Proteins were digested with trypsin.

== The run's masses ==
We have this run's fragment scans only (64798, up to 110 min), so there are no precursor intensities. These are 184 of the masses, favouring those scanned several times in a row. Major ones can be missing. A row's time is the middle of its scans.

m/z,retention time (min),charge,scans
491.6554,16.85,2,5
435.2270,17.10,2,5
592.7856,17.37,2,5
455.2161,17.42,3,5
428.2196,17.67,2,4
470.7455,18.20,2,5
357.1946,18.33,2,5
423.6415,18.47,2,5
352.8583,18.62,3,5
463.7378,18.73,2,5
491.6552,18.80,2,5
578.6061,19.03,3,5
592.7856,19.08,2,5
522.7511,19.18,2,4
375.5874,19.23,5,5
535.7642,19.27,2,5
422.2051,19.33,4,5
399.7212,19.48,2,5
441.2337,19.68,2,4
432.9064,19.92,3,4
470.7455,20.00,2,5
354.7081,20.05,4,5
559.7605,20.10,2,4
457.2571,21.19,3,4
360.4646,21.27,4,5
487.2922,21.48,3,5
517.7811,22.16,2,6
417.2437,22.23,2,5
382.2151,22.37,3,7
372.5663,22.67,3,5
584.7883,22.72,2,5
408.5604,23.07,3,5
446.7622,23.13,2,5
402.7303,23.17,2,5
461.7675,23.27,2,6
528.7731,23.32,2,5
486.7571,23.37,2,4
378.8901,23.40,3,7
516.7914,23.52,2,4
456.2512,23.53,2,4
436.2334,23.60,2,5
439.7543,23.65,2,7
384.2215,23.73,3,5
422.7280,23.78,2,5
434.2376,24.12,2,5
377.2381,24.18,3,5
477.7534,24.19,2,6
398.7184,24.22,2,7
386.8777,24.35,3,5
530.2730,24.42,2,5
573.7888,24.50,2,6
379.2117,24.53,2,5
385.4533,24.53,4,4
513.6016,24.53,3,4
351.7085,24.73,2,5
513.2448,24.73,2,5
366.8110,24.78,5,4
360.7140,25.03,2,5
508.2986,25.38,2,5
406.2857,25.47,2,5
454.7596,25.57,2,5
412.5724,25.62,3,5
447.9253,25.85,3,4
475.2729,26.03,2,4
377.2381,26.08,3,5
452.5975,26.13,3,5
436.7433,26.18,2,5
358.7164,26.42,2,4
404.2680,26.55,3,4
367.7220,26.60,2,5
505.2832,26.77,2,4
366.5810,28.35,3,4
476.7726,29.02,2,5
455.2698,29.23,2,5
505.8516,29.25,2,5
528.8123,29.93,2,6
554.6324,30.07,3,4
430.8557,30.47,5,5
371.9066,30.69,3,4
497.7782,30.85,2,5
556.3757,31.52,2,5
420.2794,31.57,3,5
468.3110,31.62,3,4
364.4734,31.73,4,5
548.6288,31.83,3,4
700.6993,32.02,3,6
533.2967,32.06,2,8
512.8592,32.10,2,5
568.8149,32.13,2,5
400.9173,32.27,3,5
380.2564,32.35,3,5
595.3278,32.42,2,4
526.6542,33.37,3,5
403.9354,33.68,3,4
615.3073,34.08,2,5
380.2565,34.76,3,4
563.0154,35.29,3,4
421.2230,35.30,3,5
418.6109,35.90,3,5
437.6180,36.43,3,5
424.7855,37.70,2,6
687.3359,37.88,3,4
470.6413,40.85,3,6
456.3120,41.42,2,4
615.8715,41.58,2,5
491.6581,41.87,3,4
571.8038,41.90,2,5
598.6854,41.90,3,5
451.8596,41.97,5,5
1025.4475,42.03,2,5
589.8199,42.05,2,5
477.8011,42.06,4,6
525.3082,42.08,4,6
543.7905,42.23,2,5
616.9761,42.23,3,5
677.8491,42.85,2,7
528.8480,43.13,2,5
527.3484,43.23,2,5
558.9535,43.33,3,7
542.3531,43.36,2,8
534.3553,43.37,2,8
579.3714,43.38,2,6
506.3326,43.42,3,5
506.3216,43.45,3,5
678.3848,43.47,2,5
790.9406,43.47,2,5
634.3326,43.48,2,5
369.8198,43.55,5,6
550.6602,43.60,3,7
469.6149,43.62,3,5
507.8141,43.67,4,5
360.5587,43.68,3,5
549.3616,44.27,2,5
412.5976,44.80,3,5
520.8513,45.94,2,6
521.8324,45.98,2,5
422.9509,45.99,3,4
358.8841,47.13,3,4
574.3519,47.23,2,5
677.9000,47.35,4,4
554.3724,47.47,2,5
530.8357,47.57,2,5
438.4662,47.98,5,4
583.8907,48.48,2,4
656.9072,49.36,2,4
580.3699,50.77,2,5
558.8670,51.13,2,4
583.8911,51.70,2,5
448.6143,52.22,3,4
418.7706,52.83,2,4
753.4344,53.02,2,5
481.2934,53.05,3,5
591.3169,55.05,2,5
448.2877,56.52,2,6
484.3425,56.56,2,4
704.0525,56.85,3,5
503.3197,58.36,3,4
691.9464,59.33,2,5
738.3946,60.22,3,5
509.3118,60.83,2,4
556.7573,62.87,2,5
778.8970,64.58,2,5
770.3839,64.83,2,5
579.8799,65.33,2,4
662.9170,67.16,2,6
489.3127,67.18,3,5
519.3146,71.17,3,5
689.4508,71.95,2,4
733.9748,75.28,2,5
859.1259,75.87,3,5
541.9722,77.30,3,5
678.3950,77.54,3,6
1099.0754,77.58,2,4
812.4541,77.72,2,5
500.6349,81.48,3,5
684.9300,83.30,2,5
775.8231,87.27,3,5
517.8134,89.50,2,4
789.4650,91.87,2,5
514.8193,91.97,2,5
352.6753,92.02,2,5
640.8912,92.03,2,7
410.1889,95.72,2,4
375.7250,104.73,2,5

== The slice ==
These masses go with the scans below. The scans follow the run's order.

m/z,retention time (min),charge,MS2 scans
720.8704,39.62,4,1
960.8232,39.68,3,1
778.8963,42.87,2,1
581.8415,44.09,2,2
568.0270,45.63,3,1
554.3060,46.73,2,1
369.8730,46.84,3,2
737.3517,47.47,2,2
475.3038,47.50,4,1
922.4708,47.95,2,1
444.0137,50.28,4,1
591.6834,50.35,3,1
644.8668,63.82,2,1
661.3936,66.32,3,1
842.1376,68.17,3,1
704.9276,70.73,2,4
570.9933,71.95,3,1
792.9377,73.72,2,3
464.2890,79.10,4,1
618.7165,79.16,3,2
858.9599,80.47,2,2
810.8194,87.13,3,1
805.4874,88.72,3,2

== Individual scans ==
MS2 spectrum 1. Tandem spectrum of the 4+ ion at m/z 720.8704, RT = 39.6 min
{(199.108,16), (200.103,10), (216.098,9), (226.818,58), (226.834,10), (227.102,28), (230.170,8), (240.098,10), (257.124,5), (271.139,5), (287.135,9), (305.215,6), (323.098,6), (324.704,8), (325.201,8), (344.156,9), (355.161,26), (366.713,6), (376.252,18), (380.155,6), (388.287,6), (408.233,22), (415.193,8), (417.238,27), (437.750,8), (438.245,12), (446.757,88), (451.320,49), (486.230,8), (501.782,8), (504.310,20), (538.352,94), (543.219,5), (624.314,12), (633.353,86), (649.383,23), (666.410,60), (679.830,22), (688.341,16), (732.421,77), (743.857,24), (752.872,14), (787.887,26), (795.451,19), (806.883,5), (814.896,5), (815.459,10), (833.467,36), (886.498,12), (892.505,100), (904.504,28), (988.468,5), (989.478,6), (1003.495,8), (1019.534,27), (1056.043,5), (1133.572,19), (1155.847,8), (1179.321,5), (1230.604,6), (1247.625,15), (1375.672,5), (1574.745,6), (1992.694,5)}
First choice: [TMTpro]-AQEVTADNNQQAASGAQPEQSK[TMTpro] [99%]
Ion assignments: 451.320 -> y1 | 538.352 -> y2 | 666.410 -> y3 | 795.451 -> y4 | 892.505 -> y5 | 446.757 -> y5(2+) | 376.252 -> b1 | 504.310 -> b2 | 633.353 -> b3 | 732.421 -> b4 | 833.467 -> b5 | 904.504 -> b6 | 1019.534 -> b7 | 1133.572 -> b8 | 1247.625 -> b9 | 1375.672 -> b10 | 649.383 -> y3-17 | 324.704 -> y3-18(2+) | 437.750 -> y5-18(2+) | 438.245 -> y5-17(2+) | 501.782 -> y6-18(2+) | 815.459 -> b5-18 | 886.498 -> b6-18 | 1230.604 -> b9-17 | 199.108 -> int. PE-28 | 200.103 -> int. QA | 216.098 -> int. QS | 227.102 -> int. PE | 257.124 -> int. QQ | 271.139 -> int. QAA | 287.135 -> int. AASG | 344.156 -> int. SGAQ | 355.161 -> int. QPE | 305.215 -> intact tag

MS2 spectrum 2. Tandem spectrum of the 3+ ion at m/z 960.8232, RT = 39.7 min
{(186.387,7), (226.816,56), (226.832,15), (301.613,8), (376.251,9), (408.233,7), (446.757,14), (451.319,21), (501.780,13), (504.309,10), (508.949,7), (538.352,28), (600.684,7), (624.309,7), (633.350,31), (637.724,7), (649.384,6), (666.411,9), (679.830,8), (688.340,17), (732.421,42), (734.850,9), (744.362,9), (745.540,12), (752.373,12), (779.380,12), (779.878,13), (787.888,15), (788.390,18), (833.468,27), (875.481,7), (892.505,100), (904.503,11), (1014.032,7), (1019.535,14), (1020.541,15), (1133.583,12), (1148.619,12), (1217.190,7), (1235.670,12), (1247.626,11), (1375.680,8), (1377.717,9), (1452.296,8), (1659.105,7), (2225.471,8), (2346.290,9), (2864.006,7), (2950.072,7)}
Same neutral mass as scan 1, in a different charge state and at about the same time. The peaks in common include scan 1's b8, b9, b10, y1, y2, y3, y5 and y5(2+).
First choice: [TMTpro]-AQEVTADNNQQAASGAQPEQSK[TMTpro] [99%]
Ion assignments: 451.319 -> y1 | 538.352 -> y2 | 666.411 -> y3 | 892.505 -> y5 | 446.757 -> y5(2+) | 1148.619 -> y8 | 1377.717 -> y11 | 376.251 -> b1 | 504.309 -> b2 | 633.350 -> b3 | 732.421 -> b4 | 833.468 -> b5 | 904.503 -> b6 | 1019.535 -> b7 | 1133.583 -> b8 | 1247.626 -> b9 | 1375.680 -> b10 | 649.384 -> y3-17 | 875.481 -> y5-17 | 501.780 -> y6-18(2+) | 1020.541 -> b7 13C

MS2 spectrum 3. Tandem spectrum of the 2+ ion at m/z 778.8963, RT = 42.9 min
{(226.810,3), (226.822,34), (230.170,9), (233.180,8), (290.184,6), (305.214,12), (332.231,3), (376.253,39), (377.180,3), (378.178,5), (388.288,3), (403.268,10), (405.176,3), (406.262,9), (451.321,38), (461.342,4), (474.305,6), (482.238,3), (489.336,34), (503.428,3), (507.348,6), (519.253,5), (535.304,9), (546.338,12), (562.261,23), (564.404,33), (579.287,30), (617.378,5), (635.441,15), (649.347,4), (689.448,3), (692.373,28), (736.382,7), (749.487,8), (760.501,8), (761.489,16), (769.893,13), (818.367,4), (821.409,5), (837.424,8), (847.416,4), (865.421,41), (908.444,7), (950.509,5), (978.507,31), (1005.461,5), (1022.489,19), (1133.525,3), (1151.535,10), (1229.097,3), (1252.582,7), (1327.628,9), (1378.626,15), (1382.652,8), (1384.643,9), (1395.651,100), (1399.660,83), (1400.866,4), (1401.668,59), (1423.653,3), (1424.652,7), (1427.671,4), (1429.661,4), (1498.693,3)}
First choice: [TMTpro]-TENSEIPSGYR [99%]
Ion assignments: 482.238 -> y4 | 579.287 -> y5 | 692.373 -> y6 | 821.409 -> y7 | 908.444 -> y8 | 1022.489 -> y9 | 1151.535 -> y10 | 406.262 -> b1 | 535.304 -> b2 | 649.347 -> b3 | 736.382 -> b4 | 865.421 -> b5 | 978.507 -> b6 | 378.178 -> y3-17 | 562.261 -> y5-17 | 1005.461 -> y9-17 | 1133.525 -> y10-18 | 847.416 -> b5-18 | 837.424 -> a5 | 950.509 -> a6 | 769.893 -> precursor-18(2+) | 405.176 -> int. PSGY | 305.214 -> intact tag

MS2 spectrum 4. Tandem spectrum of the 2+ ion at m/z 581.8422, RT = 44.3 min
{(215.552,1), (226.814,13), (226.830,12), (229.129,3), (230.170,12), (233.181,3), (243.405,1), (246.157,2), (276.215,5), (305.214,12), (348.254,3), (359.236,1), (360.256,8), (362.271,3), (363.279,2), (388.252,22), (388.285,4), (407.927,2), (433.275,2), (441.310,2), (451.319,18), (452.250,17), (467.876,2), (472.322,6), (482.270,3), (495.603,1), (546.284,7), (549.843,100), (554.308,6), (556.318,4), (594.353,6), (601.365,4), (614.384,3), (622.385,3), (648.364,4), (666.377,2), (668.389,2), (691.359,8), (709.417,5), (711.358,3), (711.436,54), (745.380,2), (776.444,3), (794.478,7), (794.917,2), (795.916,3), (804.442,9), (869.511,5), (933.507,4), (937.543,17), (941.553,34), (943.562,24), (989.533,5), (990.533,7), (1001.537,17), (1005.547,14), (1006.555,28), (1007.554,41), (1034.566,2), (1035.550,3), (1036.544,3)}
First choice: [TMTpro]-QEELIAR [75%]
Ion assignments: 246.157 -> y2 | 359.236 -> y3 | 472.322 -> y4 | 601.365 -> y5 | 433.275 -> b1 | 691.359 -> b3 | 804.442 -> b4 | 229.129 -> y2-17 | 776.444 -> a4 | 305.214 -> intact tag

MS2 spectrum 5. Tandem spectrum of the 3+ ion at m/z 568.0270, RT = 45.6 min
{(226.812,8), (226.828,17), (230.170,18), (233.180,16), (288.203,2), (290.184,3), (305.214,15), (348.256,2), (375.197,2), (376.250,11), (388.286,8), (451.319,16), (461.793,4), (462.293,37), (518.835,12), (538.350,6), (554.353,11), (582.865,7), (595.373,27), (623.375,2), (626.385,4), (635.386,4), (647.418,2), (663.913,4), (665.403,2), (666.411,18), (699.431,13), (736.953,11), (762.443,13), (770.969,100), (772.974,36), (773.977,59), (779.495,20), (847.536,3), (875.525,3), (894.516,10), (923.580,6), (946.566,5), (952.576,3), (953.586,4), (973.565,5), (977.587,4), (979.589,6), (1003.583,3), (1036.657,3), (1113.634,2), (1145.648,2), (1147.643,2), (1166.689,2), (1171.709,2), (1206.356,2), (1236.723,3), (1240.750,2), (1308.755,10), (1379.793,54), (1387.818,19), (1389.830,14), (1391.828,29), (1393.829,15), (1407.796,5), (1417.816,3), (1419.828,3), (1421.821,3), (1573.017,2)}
First choice: [TMTpro]-AK[TMTpro]DLAGSK[TMTpro] [99%]
Ion assignments: 451.319 -> y1 | 538.350 -> y2 | 595.373 -> y3 | 666.411 -> y4 | 779.495 -> y5 | 894.516 -> y6 | 663.913 -> y7(2+) | 376.250 -> b1 | 923.580 -> b3 | 462.293 -> b3(2+) | 1036.657 -> b4 | 518.835 -> b4(2+) | 554.353 -> b5(2+) | 582.865 -> b6(2+) | 626.385 -> b7(2+) | 348.256 -> a1 | 305.214 -> intact tag

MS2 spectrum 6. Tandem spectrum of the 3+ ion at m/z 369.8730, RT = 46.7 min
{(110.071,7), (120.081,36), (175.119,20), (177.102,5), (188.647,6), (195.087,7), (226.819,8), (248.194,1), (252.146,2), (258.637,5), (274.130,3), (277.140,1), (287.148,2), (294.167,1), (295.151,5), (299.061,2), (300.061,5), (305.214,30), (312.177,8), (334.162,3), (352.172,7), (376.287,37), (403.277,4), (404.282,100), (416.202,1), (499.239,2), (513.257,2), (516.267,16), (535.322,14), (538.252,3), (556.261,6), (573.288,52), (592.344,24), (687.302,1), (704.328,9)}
First choice: [TMTpro]-VMGFGHR [99%]
Ion assignments: 175.119 -> y1 | 312.177 -> y2 | 516.267 -> y4 | 258.637 -> y4(2+) | 573.288 -> y5 | 287.148 -> y5(2+) | 704.328 -> y6 | 404.282 -> b1 | 535.322 -> b2 | 592.344 -> b3 | 294.167 -> y2-18 | 295.151 -> y2-17 | 352.172 -> y3-17 | 499.239 -> y4-17 | 556.261 -> y5-17 | 687.302 -> y6-17 | 376.287 -> a1 | 195.087 -> int. GH | 110.071 -> imm. H | 120.081 -> imm. F | 305.214 -> intact tag

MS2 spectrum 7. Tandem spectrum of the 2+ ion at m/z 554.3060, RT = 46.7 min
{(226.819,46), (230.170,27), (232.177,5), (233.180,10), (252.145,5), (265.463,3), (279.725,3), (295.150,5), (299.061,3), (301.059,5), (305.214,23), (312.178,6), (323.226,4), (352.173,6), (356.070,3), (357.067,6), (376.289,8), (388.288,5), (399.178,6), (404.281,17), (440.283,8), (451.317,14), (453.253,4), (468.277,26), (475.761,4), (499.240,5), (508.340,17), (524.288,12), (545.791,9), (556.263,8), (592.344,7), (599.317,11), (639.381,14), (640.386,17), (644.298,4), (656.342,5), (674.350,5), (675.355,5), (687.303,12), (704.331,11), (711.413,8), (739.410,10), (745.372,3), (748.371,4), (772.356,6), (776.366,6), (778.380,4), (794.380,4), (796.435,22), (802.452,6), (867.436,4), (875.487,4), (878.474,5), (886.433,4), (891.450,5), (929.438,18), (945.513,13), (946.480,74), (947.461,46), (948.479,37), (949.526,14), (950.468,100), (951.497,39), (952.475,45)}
The same neutral mass as scan 6, at another charge and at about the same time. The peaks in common include scan 6's b1, b3, y2 and y6.
First choice: [TMTpro]-VMGFGHR [85%]
Ion assignments: 312.178 -> y2 | 704.331 -> y6 | 404.281 -> b1 | 592.344 -> b3 | 739.410 -> b4 | 796.435 -> b5 | 295.150 -> y2-17 | 352.173 -> y3-17 | 499.240 -> y4-17 | 556.263 -> y5-17 | 687.303 -> y6-17 | 376.289 -> a1 | 711.413 -> a4 | 545.791 -> precursor-17(2+) | 305.214 -> intact tag

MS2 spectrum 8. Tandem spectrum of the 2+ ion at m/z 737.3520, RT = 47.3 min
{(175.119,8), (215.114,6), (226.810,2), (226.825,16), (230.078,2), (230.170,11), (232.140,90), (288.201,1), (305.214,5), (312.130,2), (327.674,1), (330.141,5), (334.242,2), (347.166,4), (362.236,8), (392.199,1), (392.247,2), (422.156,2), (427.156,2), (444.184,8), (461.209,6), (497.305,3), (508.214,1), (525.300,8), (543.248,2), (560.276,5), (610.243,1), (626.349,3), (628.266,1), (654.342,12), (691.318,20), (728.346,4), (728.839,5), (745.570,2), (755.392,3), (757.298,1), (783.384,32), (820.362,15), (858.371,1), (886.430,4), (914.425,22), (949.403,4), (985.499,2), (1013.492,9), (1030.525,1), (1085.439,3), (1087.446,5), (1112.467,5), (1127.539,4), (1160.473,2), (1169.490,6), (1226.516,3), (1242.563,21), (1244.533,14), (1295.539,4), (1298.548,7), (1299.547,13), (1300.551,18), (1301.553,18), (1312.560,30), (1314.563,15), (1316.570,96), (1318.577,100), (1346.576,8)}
First choice: [TMTpro]-GYEEMVNN[Deamidated]GR [99%]
Ion assignments: 175.119 -> y1 | 232.140 -> y2 | 347.166 -> y3 | 461.209 -> y4 | 560.276 -> y5 | 691.318 -> y6 | 820.362 -> y7 | 949.403 -> y8 | 1112.467 -> y9 | 362.236 -> b1 | 525.300 -> b2 | 654.342 -> b3 | 783.384 -> b4 | 914.425 -> b5 | 1013.492 -> b6 | 1127.539 -> b7 | 1242.563 -> b8 | 215.114 -> y2-17 | 330.141 -> y3-17 | 444.184 -> y4-17 | 543.248 -> y5-17 | 334.242 -> a1 | 497.305 -> a2 | 626.349 -> a3 | 755.392 -> a4 | 886.430 -> a5 | 985.499 -> a6 | 728.346 -> precursor-18(2+) | 728.839 -> precursor-17(2+) | 230.078 -> int. NN[Deamidated] | 422.156 -> int. YEE | 305.214 -> intact tag

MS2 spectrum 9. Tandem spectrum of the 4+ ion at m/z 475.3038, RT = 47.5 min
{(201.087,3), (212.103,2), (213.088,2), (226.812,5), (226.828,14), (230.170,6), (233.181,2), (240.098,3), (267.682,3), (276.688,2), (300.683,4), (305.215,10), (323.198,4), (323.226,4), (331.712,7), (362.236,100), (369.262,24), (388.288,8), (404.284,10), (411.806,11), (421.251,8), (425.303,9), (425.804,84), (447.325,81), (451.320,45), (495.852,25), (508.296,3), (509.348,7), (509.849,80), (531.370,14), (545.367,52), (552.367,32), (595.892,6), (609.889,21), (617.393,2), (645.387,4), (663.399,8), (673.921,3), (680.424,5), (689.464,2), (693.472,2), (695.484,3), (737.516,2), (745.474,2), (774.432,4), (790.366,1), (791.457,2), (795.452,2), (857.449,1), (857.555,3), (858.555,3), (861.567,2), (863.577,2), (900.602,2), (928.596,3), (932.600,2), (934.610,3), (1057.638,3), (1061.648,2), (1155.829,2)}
First choice: [TMTpro]-K[TMTpro]LPAAEQTK[TMTpro] [99%]
Ion assignments: 451.320 -> y1 | 552.367 -> y2 | 276.688 -> y2(2+) | 680.424 -> y3 | 737.516 -> b1 | 369.262 -> b1(2+) | 425.804 -> b2(2+) | 509.849 -> b4(2+) | 545.367 -> b5(2+) | 609.889 -> b6(2+) | 673.921 -> b7(2+) | 267.682 -> y2-18(2+) | 663.399 -> y3-17 | 331.712 -> y3-18(2+) | 791.457 -> y4-18 | 201.087 -> int. AE | 305.215 -> intact tag

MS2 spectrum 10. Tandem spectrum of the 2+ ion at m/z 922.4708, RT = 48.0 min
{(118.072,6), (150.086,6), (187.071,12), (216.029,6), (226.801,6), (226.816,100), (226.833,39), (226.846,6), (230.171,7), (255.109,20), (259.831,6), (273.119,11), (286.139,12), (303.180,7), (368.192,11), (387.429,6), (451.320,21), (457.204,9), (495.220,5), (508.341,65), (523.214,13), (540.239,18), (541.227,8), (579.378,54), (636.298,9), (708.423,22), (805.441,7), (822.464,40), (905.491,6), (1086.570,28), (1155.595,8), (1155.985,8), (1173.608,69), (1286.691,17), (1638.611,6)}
First choice: DAVNGTISYTNEAGK[TMTpro] [99%]
Ion assignments: 451.320 -> y1 | 508.341 -> y2 | 579.378 -> y3 | 708.423 -> y4 | 822.464 -> y5 | 1086.570 -> y7 | 1173.608 -> y8 | 1286.691 -> y9 | 187.071 -> b2 | 286.139 -> b3 | 457.204 -> b5 | 805.441 -> y5-17 | 1155.595 -> y8-18 | 540.239 -> b6-18 | 541.227 -> b6-17 | 255.109 -> int. NGT-18 | 273.119 -> int. NGT

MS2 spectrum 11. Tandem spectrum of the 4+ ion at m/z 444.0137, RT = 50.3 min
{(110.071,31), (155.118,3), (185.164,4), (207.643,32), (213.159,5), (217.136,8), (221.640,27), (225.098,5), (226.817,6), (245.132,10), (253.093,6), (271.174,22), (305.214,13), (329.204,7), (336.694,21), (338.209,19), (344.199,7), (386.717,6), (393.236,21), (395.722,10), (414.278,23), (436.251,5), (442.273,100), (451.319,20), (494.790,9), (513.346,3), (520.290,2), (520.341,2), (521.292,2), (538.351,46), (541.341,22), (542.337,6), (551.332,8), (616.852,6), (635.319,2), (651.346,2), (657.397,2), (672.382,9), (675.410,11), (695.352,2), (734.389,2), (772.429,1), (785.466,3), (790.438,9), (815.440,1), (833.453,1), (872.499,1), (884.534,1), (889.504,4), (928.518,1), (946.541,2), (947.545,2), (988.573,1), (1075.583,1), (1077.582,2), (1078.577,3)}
First choice: [TMTpro]-HVMLVVDHSK[TMTpro] [99%]
Ion assignments: 451.319 -> y1 | 538.351 -> y2 | 675.410 -> y3 | 338.209 -> y3(2+) | 790.438 -> y4 | 395.722 -> y4(2+) | 889.504 -> y5 | 988.573 -> y6 | 494.790 -> y6(2+) | 551.332 -> y7(2+) | 616.852 -> y8(2+) | 442.273 -> b1 | 221.640 -> b1(2+) | 541.341 -> b2 | 271.174 -> b2(2+) | 672.382 -> b3 | 336.694 -> b3(2+) | 785.466 -> b4 | 393.236 -> b4(2+) | 884.534 -> b5 | 520.341 -> y2-18 | 657.397 -> y3-18 | 329.204 -> y3-18(2+) | 772.429 -> y4-18 | 386.717 -> y4-18(2+) | 436.251 -> y5-18(2+) | 414.278 -> a1 | 513.346 -> a2 | 185.164 -> int. LV-28 | 213.159 -> int. LV | 217.136 -> int. ML-28 | 225.098 -> int. HS | 245.132 -> int. ML | 253.093 -> int. DH | 344.199 -> int. VML | 110.071 -> imm. H | 305.214 -> intact tag

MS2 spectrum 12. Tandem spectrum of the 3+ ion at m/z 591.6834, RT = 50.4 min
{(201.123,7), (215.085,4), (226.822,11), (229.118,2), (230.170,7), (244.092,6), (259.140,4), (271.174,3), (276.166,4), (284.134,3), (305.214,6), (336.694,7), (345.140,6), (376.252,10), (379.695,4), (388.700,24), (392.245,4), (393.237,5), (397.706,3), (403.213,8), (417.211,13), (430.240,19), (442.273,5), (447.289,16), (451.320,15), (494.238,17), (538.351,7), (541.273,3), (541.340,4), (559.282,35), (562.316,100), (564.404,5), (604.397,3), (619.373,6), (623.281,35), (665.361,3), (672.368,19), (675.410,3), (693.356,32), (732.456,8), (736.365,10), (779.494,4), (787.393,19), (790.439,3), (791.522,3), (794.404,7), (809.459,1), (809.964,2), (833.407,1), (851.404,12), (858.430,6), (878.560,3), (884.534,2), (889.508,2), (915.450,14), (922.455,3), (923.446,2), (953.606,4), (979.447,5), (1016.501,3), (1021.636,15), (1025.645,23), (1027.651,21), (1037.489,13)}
The same neutral mass as scan 11, at another charge and at about the same time. Shared peaks include that scan's b3(2+), b4(2+), b5, y1, y2, y3, y4 and y5.
First choice: [TMTpro]-HVMLVVDHSK[TMTpro] [90%]
Ion assignments: 451.320 -> y1 | 538.351 -> y2 | 675.410 -> y3 | 790.439 -> y4 | 889.508 -> y5 | 442.273 -> b1 | 541.340 -> b2 | 271.174 -> b2(2+) | 336.694 -> b3(2+) | 393.237 -> b4(2+) | 884.534 -> b5 | 305.214 -> intact tag
Likely co-fragmented peptide: [TMTpro]-AADMTGADIEAM[Oxidation]TR [z=3] - 276.166 -> y2 | 447.289 -> b2 | 494.238 -> y4 | 562.316 -> b3 | 623.281 -> y5 | 693.356 -> b4 | 736.365 -> y6 | 794.404 -> b5 | 979.447 -> y9 | 1037.489 -> b8

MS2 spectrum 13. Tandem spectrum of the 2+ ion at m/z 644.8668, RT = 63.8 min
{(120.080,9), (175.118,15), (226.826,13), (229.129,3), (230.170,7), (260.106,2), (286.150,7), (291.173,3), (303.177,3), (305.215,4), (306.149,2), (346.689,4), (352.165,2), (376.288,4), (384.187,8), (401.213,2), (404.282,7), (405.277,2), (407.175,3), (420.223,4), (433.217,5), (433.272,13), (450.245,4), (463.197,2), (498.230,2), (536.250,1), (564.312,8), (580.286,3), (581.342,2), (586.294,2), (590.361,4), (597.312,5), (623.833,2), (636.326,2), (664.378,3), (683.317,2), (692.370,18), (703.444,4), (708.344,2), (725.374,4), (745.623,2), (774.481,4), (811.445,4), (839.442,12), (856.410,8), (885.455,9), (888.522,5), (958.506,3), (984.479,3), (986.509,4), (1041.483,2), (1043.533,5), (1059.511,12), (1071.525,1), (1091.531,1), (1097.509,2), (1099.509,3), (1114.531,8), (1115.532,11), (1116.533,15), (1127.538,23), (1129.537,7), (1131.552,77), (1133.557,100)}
First choice: [TMTpro]-VWLANPER [90%]
Ion assignments: 175.118 -> y1 | 401.213 -> y3 | 586.294 -> y5 | 885.455 -> y7 | 404.282 -> b1 | 590.361 -> b2 | 703.444 -> b3 | 774.481 -> b4 | 888.522 -> b5 | 286.150 -> y2-18 | 384.187 -> y3-17 | 498.230 -> y4-17 | 376.288 -> a1 | 305.215 -> intact tag
Likely co-fragmented peptide: [TMTpro]-QMQFFGAR [z=2] - 303.177 -> y3 | 450.245 -> y4 | 564.312 -> b2 | 597.312 -> y5 | 692.370 -> b3 | 725.374 -> y6 | 839.442 -> b4 | 856.410 -> y7 | 986.509 -> b5 | 1043.533 -> b6

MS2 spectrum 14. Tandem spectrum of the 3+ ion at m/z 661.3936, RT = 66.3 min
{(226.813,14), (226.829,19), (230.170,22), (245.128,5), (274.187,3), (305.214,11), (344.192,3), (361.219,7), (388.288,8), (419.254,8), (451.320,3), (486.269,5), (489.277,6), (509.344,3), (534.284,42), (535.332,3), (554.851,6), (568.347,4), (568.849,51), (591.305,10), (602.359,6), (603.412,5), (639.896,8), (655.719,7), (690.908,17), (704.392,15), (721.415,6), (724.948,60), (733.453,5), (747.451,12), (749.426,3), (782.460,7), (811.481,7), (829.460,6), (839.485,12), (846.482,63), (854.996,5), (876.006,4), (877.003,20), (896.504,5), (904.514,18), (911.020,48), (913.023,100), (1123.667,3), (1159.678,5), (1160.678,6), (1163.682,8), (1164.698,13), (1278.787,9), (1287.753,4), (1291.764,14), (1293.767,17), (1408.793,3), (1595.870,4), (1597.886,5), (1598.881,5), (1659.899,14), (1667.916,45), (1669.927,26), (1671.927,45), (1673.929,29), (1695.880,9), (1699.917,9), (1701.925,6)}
First choice: [TMTpro]-NDGIK[TMTpro]PFIQSVR [99%]
Ion assignments: 274.187 -> y2 | 361.219 -> y3 | 489.277 -> y4 | 602.359 -> y5 | 749.426 -> y6 | 846.482 -> y7 | 1278.787 -> y8 | 639.896 -> y8(2+) | 724.948 -> y10(2+) | 782.460 -> y11(2+) | 419.254 -> b1 | 534.284 -> b2 | 591.305 -> b3 | 704.392 -> b4 | 568.849 -> b5(2+) | 690.908 -> b7(2+) | 747.451 -> b8(2+) | 811.481 -> b9(2+) | 854.996 -> b10(2+) | 344.192 -> y3-17 | 829.460 -> y7-17 | 655.719 -> precursor-17(3+) | 486.269 -> int. PFIQ | 603.412 -> int. GIK[TMTpro] | 305.214 -> intact tag

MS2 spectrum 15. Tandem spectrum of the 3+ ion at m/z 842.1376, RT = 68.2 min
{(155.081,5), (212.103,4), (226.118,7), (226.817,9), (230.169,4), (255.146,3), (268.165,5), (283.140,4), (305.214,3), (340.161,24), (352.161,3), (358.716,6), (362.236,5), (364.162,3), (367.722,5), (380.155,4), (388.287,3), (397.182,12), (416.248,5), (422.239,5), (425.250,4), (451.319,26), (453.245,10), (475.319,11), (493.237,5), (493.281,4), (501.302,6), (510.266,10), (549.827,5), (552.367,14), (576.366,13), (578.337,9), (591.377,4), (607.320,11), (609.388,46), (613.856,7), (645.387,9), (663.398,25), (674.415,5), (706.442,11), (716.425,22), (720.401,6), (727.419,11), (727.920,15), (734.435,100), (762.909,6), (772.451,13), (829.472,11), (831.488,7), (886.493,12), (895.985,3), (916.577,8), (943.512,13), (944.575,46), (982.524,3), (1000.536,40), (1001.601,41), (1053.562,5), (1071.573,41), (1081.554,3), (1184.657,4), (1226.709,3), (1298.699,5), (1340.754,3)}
First choice: [TMTpro]-GITSAPLGPGANIAGGGGYGTK[TMTpro] [99%]
Ion assignments: 451.319 -> y1 | 552.367 -> y2 | 609.388 -> y3 | 772.451 -> y4 | 829.472 -> y5 | 886.493 -> y6 | 943.512 -> y7 | 1000.536 -> y8 | 1071.573 -> y9 | 1184.657 -> y10 | 1298.699 -> y11 | 895.985 -> y17(2+) | 362.236 -> b1 | 475.319 -> b2 | 576.366 -> b3 | 663.398 -> b4 | 734.435 -> b5 | 831.488 -> b6 | 944.575 -> b7 | 1001.601 -> b8 | 1226.709 -> b11 | 1340.754 -> b12 | 591.377 -> y3-18 | 982.524 -> y8-18 | 1053.562 -> y9-18 | 645.387 -> b4-18 | 716.425 -> b5-18 | 706.442 -> a5 | 916.577 -> a7 | 155.081 -> int. GP | 212.103 -> int. GPG | 226.118 -> int. PGA | 268.165 -> int. PLG | 283.140 -> int. GPGA | 340.161 -> int. PGAN | 422.239 -> int. PLGPG | 453.245 -> int. PGANI | 305.214 -> intact tag

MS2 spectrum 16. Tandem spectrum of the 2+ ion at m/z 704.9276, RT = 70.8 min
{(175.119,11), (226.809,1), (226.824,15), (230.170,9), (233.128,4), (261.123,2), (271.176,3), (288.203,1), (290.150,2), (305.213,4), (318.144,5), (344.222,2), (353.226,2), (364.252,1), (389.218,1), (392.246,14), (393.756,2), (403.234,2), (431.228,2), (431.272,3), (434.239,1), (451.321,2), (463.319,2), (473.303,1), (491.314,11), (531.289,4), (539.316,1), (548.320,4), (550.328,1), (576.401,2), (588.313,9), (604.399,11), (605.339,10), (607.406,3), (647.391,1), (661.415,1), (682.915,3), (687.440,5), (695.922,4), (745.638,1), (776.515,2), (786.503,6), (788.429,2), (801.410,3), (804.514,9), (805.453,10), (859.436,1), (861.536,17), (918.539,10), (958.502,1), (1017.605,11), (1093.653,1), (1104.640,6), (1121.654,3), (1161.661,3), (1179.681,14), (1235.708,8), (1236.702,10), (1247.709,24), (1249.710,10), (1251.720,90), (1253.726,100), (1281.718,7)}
First choice: [TMTpro]-SVITVGPYLR [99%]
Ion assignments: 175.119 -> y1 | 288.203 -> y2 | 548.320 -> y4 | 605.339 -> y5 | 805.453 -> y7 | 403.234 -> y7(2+) | 918.539 -> y8 | 1017.605 -> y9 | 392.246 -> b1 | 491.314 -> b2 | 604.399 -> b3 | 804.514 -> b5 | 861.536 -> b6 | 1121.654 -> b8 | 271.176 -> y2-17 | 434.239 -> y3-17 | 531.289 -> y4-17 | 588.313 -> y5-17 | 788.429 -> y7-17 | 473.303 -> b2-18 | 687.440 -> b4-18 | 786.503 -> b5-18 | 364.252 -> a1 | 463.319 -> a2 | 576.401 -> a3 | 776.515 -> a5 | 1093.653 -> a8 | 695.922 -> precursor-18(2+) | 318.144 -> int. GPY | 431.228 -> int. GPYL | 305.213 -> intact tag

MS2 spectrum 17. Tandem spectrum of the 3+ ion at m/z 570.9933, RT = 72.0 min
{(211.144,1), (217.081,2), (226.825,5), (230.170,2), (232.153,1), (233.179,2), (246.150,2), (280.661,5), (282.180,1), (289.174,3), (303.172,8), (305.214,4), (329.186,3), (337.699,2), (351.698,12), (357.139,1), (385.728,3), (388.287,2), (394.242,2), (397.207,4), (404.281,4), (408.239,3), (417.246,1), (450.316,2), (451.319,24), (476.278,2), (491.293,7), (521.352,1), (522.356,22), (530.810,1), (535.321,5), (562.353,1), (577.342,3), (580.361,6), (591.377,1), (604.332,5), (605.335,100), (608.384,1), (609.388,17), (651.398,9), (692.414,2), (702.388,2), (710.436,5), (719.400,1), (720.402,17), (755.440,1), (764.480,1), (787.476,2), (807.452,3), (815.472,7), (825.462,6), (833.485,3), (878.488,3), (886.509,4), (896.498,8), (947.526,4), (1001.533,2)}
First choice: [TMTpro]-WNPLADTSAK[TMTpro] [99%]
Ion assignments: 451.319 -> y1 | 522.356 -> y2 | 609.388 -> y3 | 710.436 -> y4 | 825.462 -> y5 | 896.498 -> y6 | 491.293 -> b1 | 605.335 -> b2 | 702.388 -> b3 | 815.472 -> b4 | 886.509 -> b5 | 1001.533 -> b6 | 591.377 -> y3-18 | 807.452 -> y5-18 | 878.488 -> y6-18 | 577.342 -> a2 | 787.476 -> a4 | 211.144 -> int. PL | 217.081 -> int. DT | 282.180 -> int. PLA | 397.207 -> int. PLAD | 305.214 -> intact tag
Likely co-fragmented peptide: [TMTpro]-VMANLNIAEK[TMTpro] [z=3] - 535.321 -> b2 | 580.361 -> y2 | 651.398 -> y3 | 720.402 -> b4 | 764.480 -> y4 | 833.485 -> b5 | 947.526 -> b6

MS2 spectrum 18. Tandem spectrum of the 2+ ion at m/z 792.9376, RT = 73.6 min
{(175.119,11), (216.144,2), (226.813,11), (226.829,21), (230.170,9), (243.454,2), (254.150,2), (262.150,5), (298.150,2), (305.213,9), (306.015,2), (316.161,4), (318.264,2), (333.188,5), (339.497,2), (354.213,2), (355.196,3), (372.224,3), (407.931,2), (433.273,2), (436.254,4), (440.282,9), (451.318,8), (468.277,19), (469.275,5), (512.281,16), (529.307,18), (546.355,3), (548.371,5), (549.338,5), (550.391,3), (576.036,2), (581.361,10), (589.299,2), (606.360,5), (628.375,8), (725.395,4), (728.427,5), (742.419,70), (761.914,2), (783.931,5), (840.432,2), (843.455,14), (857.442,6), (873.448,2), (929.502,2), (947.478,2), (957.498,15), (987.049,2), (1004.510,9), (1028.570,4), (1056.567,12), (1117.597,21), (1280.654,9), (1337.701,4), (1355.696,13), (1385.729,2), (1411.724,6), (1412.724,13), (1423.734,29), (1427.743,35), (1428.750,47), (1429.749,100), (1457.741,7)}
First choice: [TMTpro]-YLFDNVPVGTR [99%]
Ion assignments: 175.119 -> y1 | 333.188 -> y3 | 529.307 -> y5 | 628.375 -> y6 | 742.419 -> y7 | 857.442 -> y8 | 1004.510 -> y9 | 1117.597 -> y10 | 468.277 -> b1 | 581.361 -> b2 | 728.427 -> b3 | 843.455 -> b4 | 957.498 -> b5 | 1056.567 -> b6 | 316.161 -> y3-17 | 512.281 -> y5-17 | 725.395 -> y7-17 | 440.282 -> a1 | 929.502 -> a5 | 1028.570 -> a6 | 783.931 -> precursor-18(2+) | 254.150 -> int. PVG | 355.196 -> int. PVGT | 305.213 -> intact tag

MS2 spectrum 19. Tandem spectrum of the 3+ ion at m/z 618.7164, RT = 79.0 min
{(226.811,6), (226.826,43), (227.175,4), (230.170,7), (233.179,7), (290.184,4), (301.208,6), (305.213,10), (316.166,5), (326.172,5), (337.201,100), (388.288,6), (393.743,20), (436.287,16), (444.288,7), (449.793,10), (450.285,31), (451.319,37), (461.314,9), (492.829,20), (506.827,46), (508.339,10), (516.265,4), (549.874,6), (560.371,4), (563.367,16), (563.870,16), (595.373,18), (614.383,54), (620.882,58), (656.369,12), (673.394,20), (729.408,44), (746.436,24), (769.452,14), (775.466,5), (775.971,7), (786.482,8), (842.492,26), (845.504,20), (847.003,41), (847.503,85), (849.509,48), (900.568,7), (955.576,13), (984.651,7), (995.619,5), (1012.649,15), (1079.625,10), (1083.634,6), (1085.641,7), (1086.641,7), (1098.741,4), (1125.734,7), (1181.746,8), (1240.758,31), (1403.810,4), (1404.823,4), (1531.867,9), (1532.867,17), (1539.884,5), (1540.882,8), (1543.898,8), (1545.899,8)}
First choice: [TMTpro]-RPDLILLDYK[TMTpro] [99%]
Ion assignments: 451.319 -> y1 | 614.383 -> y2 | 729.408 -> y3 | 842.492 -> y4 | 955.576 -> y5 | 1181.746 -> y7 | 461.314 -> b1 | 673.394 -> b3 | 337.201 -> b3(2+) | 786.482 -> b4 | 393.743 -> b4(2+) | 450.285 -> b5(2+) | 1012.649 -> b6 | 506.827 -> b6(2+) | 1125.734 -> b7 | 563.367 -> b7(2+) | 1240.758 -> b8 | 620.882 -> b8(2+) | 1403.810 -> b9 | 656.369 -> b3-17 | 769.452 -> b4-17 | 995.619 -> b6-17 | 984.651 -> a6 | 227.175 -> int. LI | 326.172 -> int. PDL | 305.213 -> intact tag | 563.870 -> b7(2+) 13C | 1404.823 -> b9 13C

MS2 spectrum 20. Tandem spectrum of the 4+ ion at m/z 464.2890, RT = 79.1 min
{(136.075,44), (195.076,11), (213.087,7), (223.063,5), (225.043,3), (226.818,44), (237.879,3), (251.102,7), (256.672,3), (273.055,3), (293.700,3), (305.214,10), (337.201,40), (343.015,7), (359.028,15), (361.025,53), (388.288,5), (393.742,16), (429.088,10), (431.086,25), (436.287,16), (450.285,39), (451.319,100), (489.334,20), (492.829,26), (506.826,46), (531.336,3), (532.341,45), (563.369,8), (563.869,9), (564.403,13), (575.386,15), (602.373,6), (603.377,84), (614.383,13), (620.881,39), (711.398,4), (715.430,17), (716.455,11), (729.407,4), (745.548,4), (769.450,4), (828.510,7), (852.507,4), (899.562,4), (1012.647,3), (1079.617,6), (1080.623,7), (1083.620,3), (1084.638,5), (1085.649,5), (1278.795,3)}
Same neutral mass as scan 19, in a different charge state and at about the same time. Recurring here: that scan's b5(2+), b6, b6(2+), b7(2+), b8(2+), y1, y2 and y3.
First choice: [TMTpro]-RPDLILLDYK[TMTpro] [99%]
Ion assignments: 451.319 -> y1 | 614.383 -> y2 | 729.407 -> y3 | 337.201 -> b3(2+) | 393.742 -> b4(2+) | 899.562 -> b5 | 450.285 -> b5(2+) | 1012.647 -> b6 | 506.826 -> b6(2+) | 563.369 -> b7(2+) | 620.881 -> b8(2+) | 711.398 -> y3-18 | 769.450 -> b4-17 | 213.087 -> int. PD | 136.075 -> imm. Y | 305.214 -> intact tag | 563.869 -> b7(2+) 13C

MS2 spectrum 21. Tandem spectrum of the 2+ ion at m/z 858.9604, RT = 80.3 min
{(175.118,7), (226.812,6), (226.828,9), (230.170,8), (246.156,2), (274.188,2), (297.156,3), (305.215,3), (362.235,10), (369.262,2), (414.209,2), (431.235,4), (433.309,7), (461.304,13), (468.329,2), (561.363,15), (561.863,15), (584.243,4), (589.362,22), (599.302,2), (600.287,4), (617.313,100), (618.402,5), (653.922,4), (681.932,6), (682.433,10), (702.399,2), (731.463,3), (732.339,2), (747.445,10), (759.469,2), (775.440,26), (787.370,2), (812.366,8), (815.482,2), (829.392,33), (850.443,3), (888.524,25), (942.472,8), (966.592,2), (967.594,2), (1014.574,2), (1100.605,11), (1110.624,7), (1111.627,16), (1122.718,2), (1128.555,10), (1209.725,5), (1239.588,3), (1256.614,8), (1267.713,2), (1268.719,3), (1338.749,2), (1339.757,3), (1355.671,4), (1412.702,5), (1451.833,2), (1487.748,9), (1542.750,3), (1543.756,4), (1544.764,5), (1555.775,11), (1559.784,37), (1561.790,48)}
First choice: [TMTpro]-GVQWIPDWGQAR [99%]
Ion assignments: 175.118 -> y1 | 246.156 -> y2 | 431.235 -> y4 | 617.313 -> y5 | 732.339 -> y6 | 829.392 -> y7 | 942.472 -> y8 | 1128.555 -> y9 | 1256.614 -> y10 | 1355.671 -> y11 | 362.235 -> b1 | 461.304 -> b2 | 589.362 -> b3 | 775.440 -> b4 | 888.524 -> b5 | 1100.605 -> b7 | 414.209 -> y4-17 | 600.287 -> y5-17 | 812.366 -> y7-17 | 1239.588 -> y10-17 | 433.309 -> a2 | 561.363 -> a3 | 747.445 -> a4 | 850.443 -> precursor-17(2+) | 584.243 -> int. PDWGQ | 305.215 -> intact tag

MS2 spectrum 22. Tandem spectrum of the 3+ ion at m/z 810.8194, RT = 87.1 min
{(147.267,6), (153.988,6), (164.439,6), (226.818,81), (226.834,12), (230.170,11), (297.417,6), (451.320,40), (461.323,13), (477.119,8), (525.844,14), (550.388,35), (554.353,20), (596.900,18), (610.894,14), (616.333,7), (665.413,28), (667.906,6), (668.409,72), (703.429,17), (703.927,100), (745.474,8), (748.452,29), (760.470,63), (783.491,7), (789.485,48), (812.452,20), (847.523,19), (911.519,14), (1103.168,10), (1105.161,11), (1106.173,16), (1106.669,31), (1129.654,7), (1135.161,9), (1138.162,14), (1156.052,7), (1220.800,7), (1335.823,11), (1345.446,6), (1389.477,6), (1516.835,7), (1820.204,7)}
First choice: [TMTpro]-K[TMTpro]LAEGLDALVM[Oxidation]DVK[TMTpro] [99%]
Ion assignments: 451.320 -> y1 | 550.388 -> y2 | 665.413 -> y3 | 812.452 -> y4 | 911.519 -> y5 | 461.323 -> b3(2+) | 525.844 -> b4(2+) | 554.353 -> b5(2+) | 610.894 -> b6(2+) | 1335.823 -> b7 | 668.409 -> b7(2+) | 703.927 -> b8(2+) | 760.470 -> b9(2+) | 748.452 -> y4-64 | 847.523 -> y5-64 | 789.485 -> precursor-64(3+)

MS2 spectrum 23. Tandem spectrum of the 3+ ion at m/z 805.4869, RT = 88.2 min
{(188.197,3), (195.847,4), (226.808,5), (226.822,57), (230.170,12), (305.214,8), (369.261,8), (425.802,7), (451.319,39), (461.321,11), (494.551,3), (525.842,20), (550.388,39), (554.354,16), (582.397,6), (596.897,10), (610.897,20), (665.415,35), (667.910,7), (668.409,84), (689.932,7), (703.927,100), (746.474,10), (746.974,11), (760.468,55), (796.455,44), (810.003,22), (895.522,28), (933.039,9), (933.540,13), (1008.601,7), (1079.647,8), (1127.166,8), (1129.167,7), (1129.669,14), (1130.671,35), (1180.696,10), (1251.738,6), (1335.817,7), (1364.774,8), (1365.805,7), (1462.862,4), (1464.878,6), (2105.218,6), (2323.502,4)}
Compared with scan 22, this peptide measures about 16.00 Da lighter. Shared peaks include scan 22's b6(2+), b7, b7(2+), b8(2+), b9(2+), y1, y2 and y3. Moved by the same mass: scan 22's y4 to 796.455, y5 to 895.522.
First choice: [TMTpro]-K[TMTpro]LAEGLDALVMDVK[TMTpro] [99%]
Ion assignments: 451.319 -> y1 | 550.388 -> y2 | 665.415 -> y3 | 796.455 -> y4 | 895.522 -> y5 | 1008.601 -> y6 | 1079.647 -> y7 | 1364.774 -> y10 | 369.261 -> b1(2+) | 425.802 -> b2(2+) | 461.321 -> b3(2+) | 525.842 -> b4(2+) | 554.354 -> b5(2+) | 610.897 -> b6(2+) | 1335.817 -> b7 | 668.409 -> b7(2+) | 703.927 -> b8(2+) | 760.468 -> b9(2+) | 810.003 -> b10(2+) | 933.039 -> b12(2+) | 305.214 -> intact tag | 933.540 -> b12(2+) 13C

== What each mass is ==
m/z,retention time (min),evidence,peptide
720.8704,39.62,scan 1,[TMTpro]-AQEVTADNNQQAASGAQPEQSK[TMTpro]
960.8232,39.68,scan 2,[TMTpro]-AQEVTADNNQQAASGAQPEQSK[TMTpro]
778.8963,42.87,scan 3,[TMTpro]-TENSEIPSGYR
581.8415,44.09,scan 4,[TMTpro]-QEELIAR (uncertain)
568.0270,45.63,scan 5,[TMTpro]-AK[TMTpro]DLAGSK[TMTpro]
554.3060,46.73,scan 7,[TMTpro]-VMGFGHR
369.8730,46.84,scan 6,[TMTpro]-VMGFGHR
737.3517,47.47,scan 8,[TMTpro]-GYEEMVNN[Deamidated]GR
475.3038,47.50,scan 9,[TMTpro]-K[TMTpro]LPAAEQTK[TMTpro]
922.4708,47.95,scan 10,DAVNGTISYTNEAGK[TMTpro]
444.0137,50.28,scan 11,[TMTpro]-HVMLVVDHSK[TMTpro]
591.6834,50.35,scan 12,[TMTpro]-HVMLVVDHSK[TMTpro]
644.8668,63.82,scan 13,[TMTpro]-VWLANPER
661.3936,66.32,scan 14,[TMTpro]-NDGIK[TMTpro]PFIQSVR
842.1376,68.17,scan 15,[TMTpro]-GITSAPLGPGANIAGGGGYGTK[TMTpro]
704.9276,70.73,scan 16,[TMTpro]-SVITVGPYLR
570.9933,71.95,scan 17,[TMTpro]-WNPLADTSAK[TMTpro]
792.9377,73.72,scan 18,[TMTpro]-YLFDNVPVGTR
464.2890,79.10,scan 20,[TMTpro]-RPDLILLDYK[TMTpro]
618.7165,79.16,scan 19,[TMTpro]-RPDLILLDYK[TMTpro]
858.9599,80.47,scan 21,[TMTpro]-GVQWIPDWGQAR
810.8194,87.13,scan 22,[TMTpro]-K[TMTpro]LAEGLDALVM[Oxidation]DVK[TMTpro]
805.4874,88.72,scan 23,[TMTpro]-K[TMTpro]LAEGLDALVMDVK[TMTpro]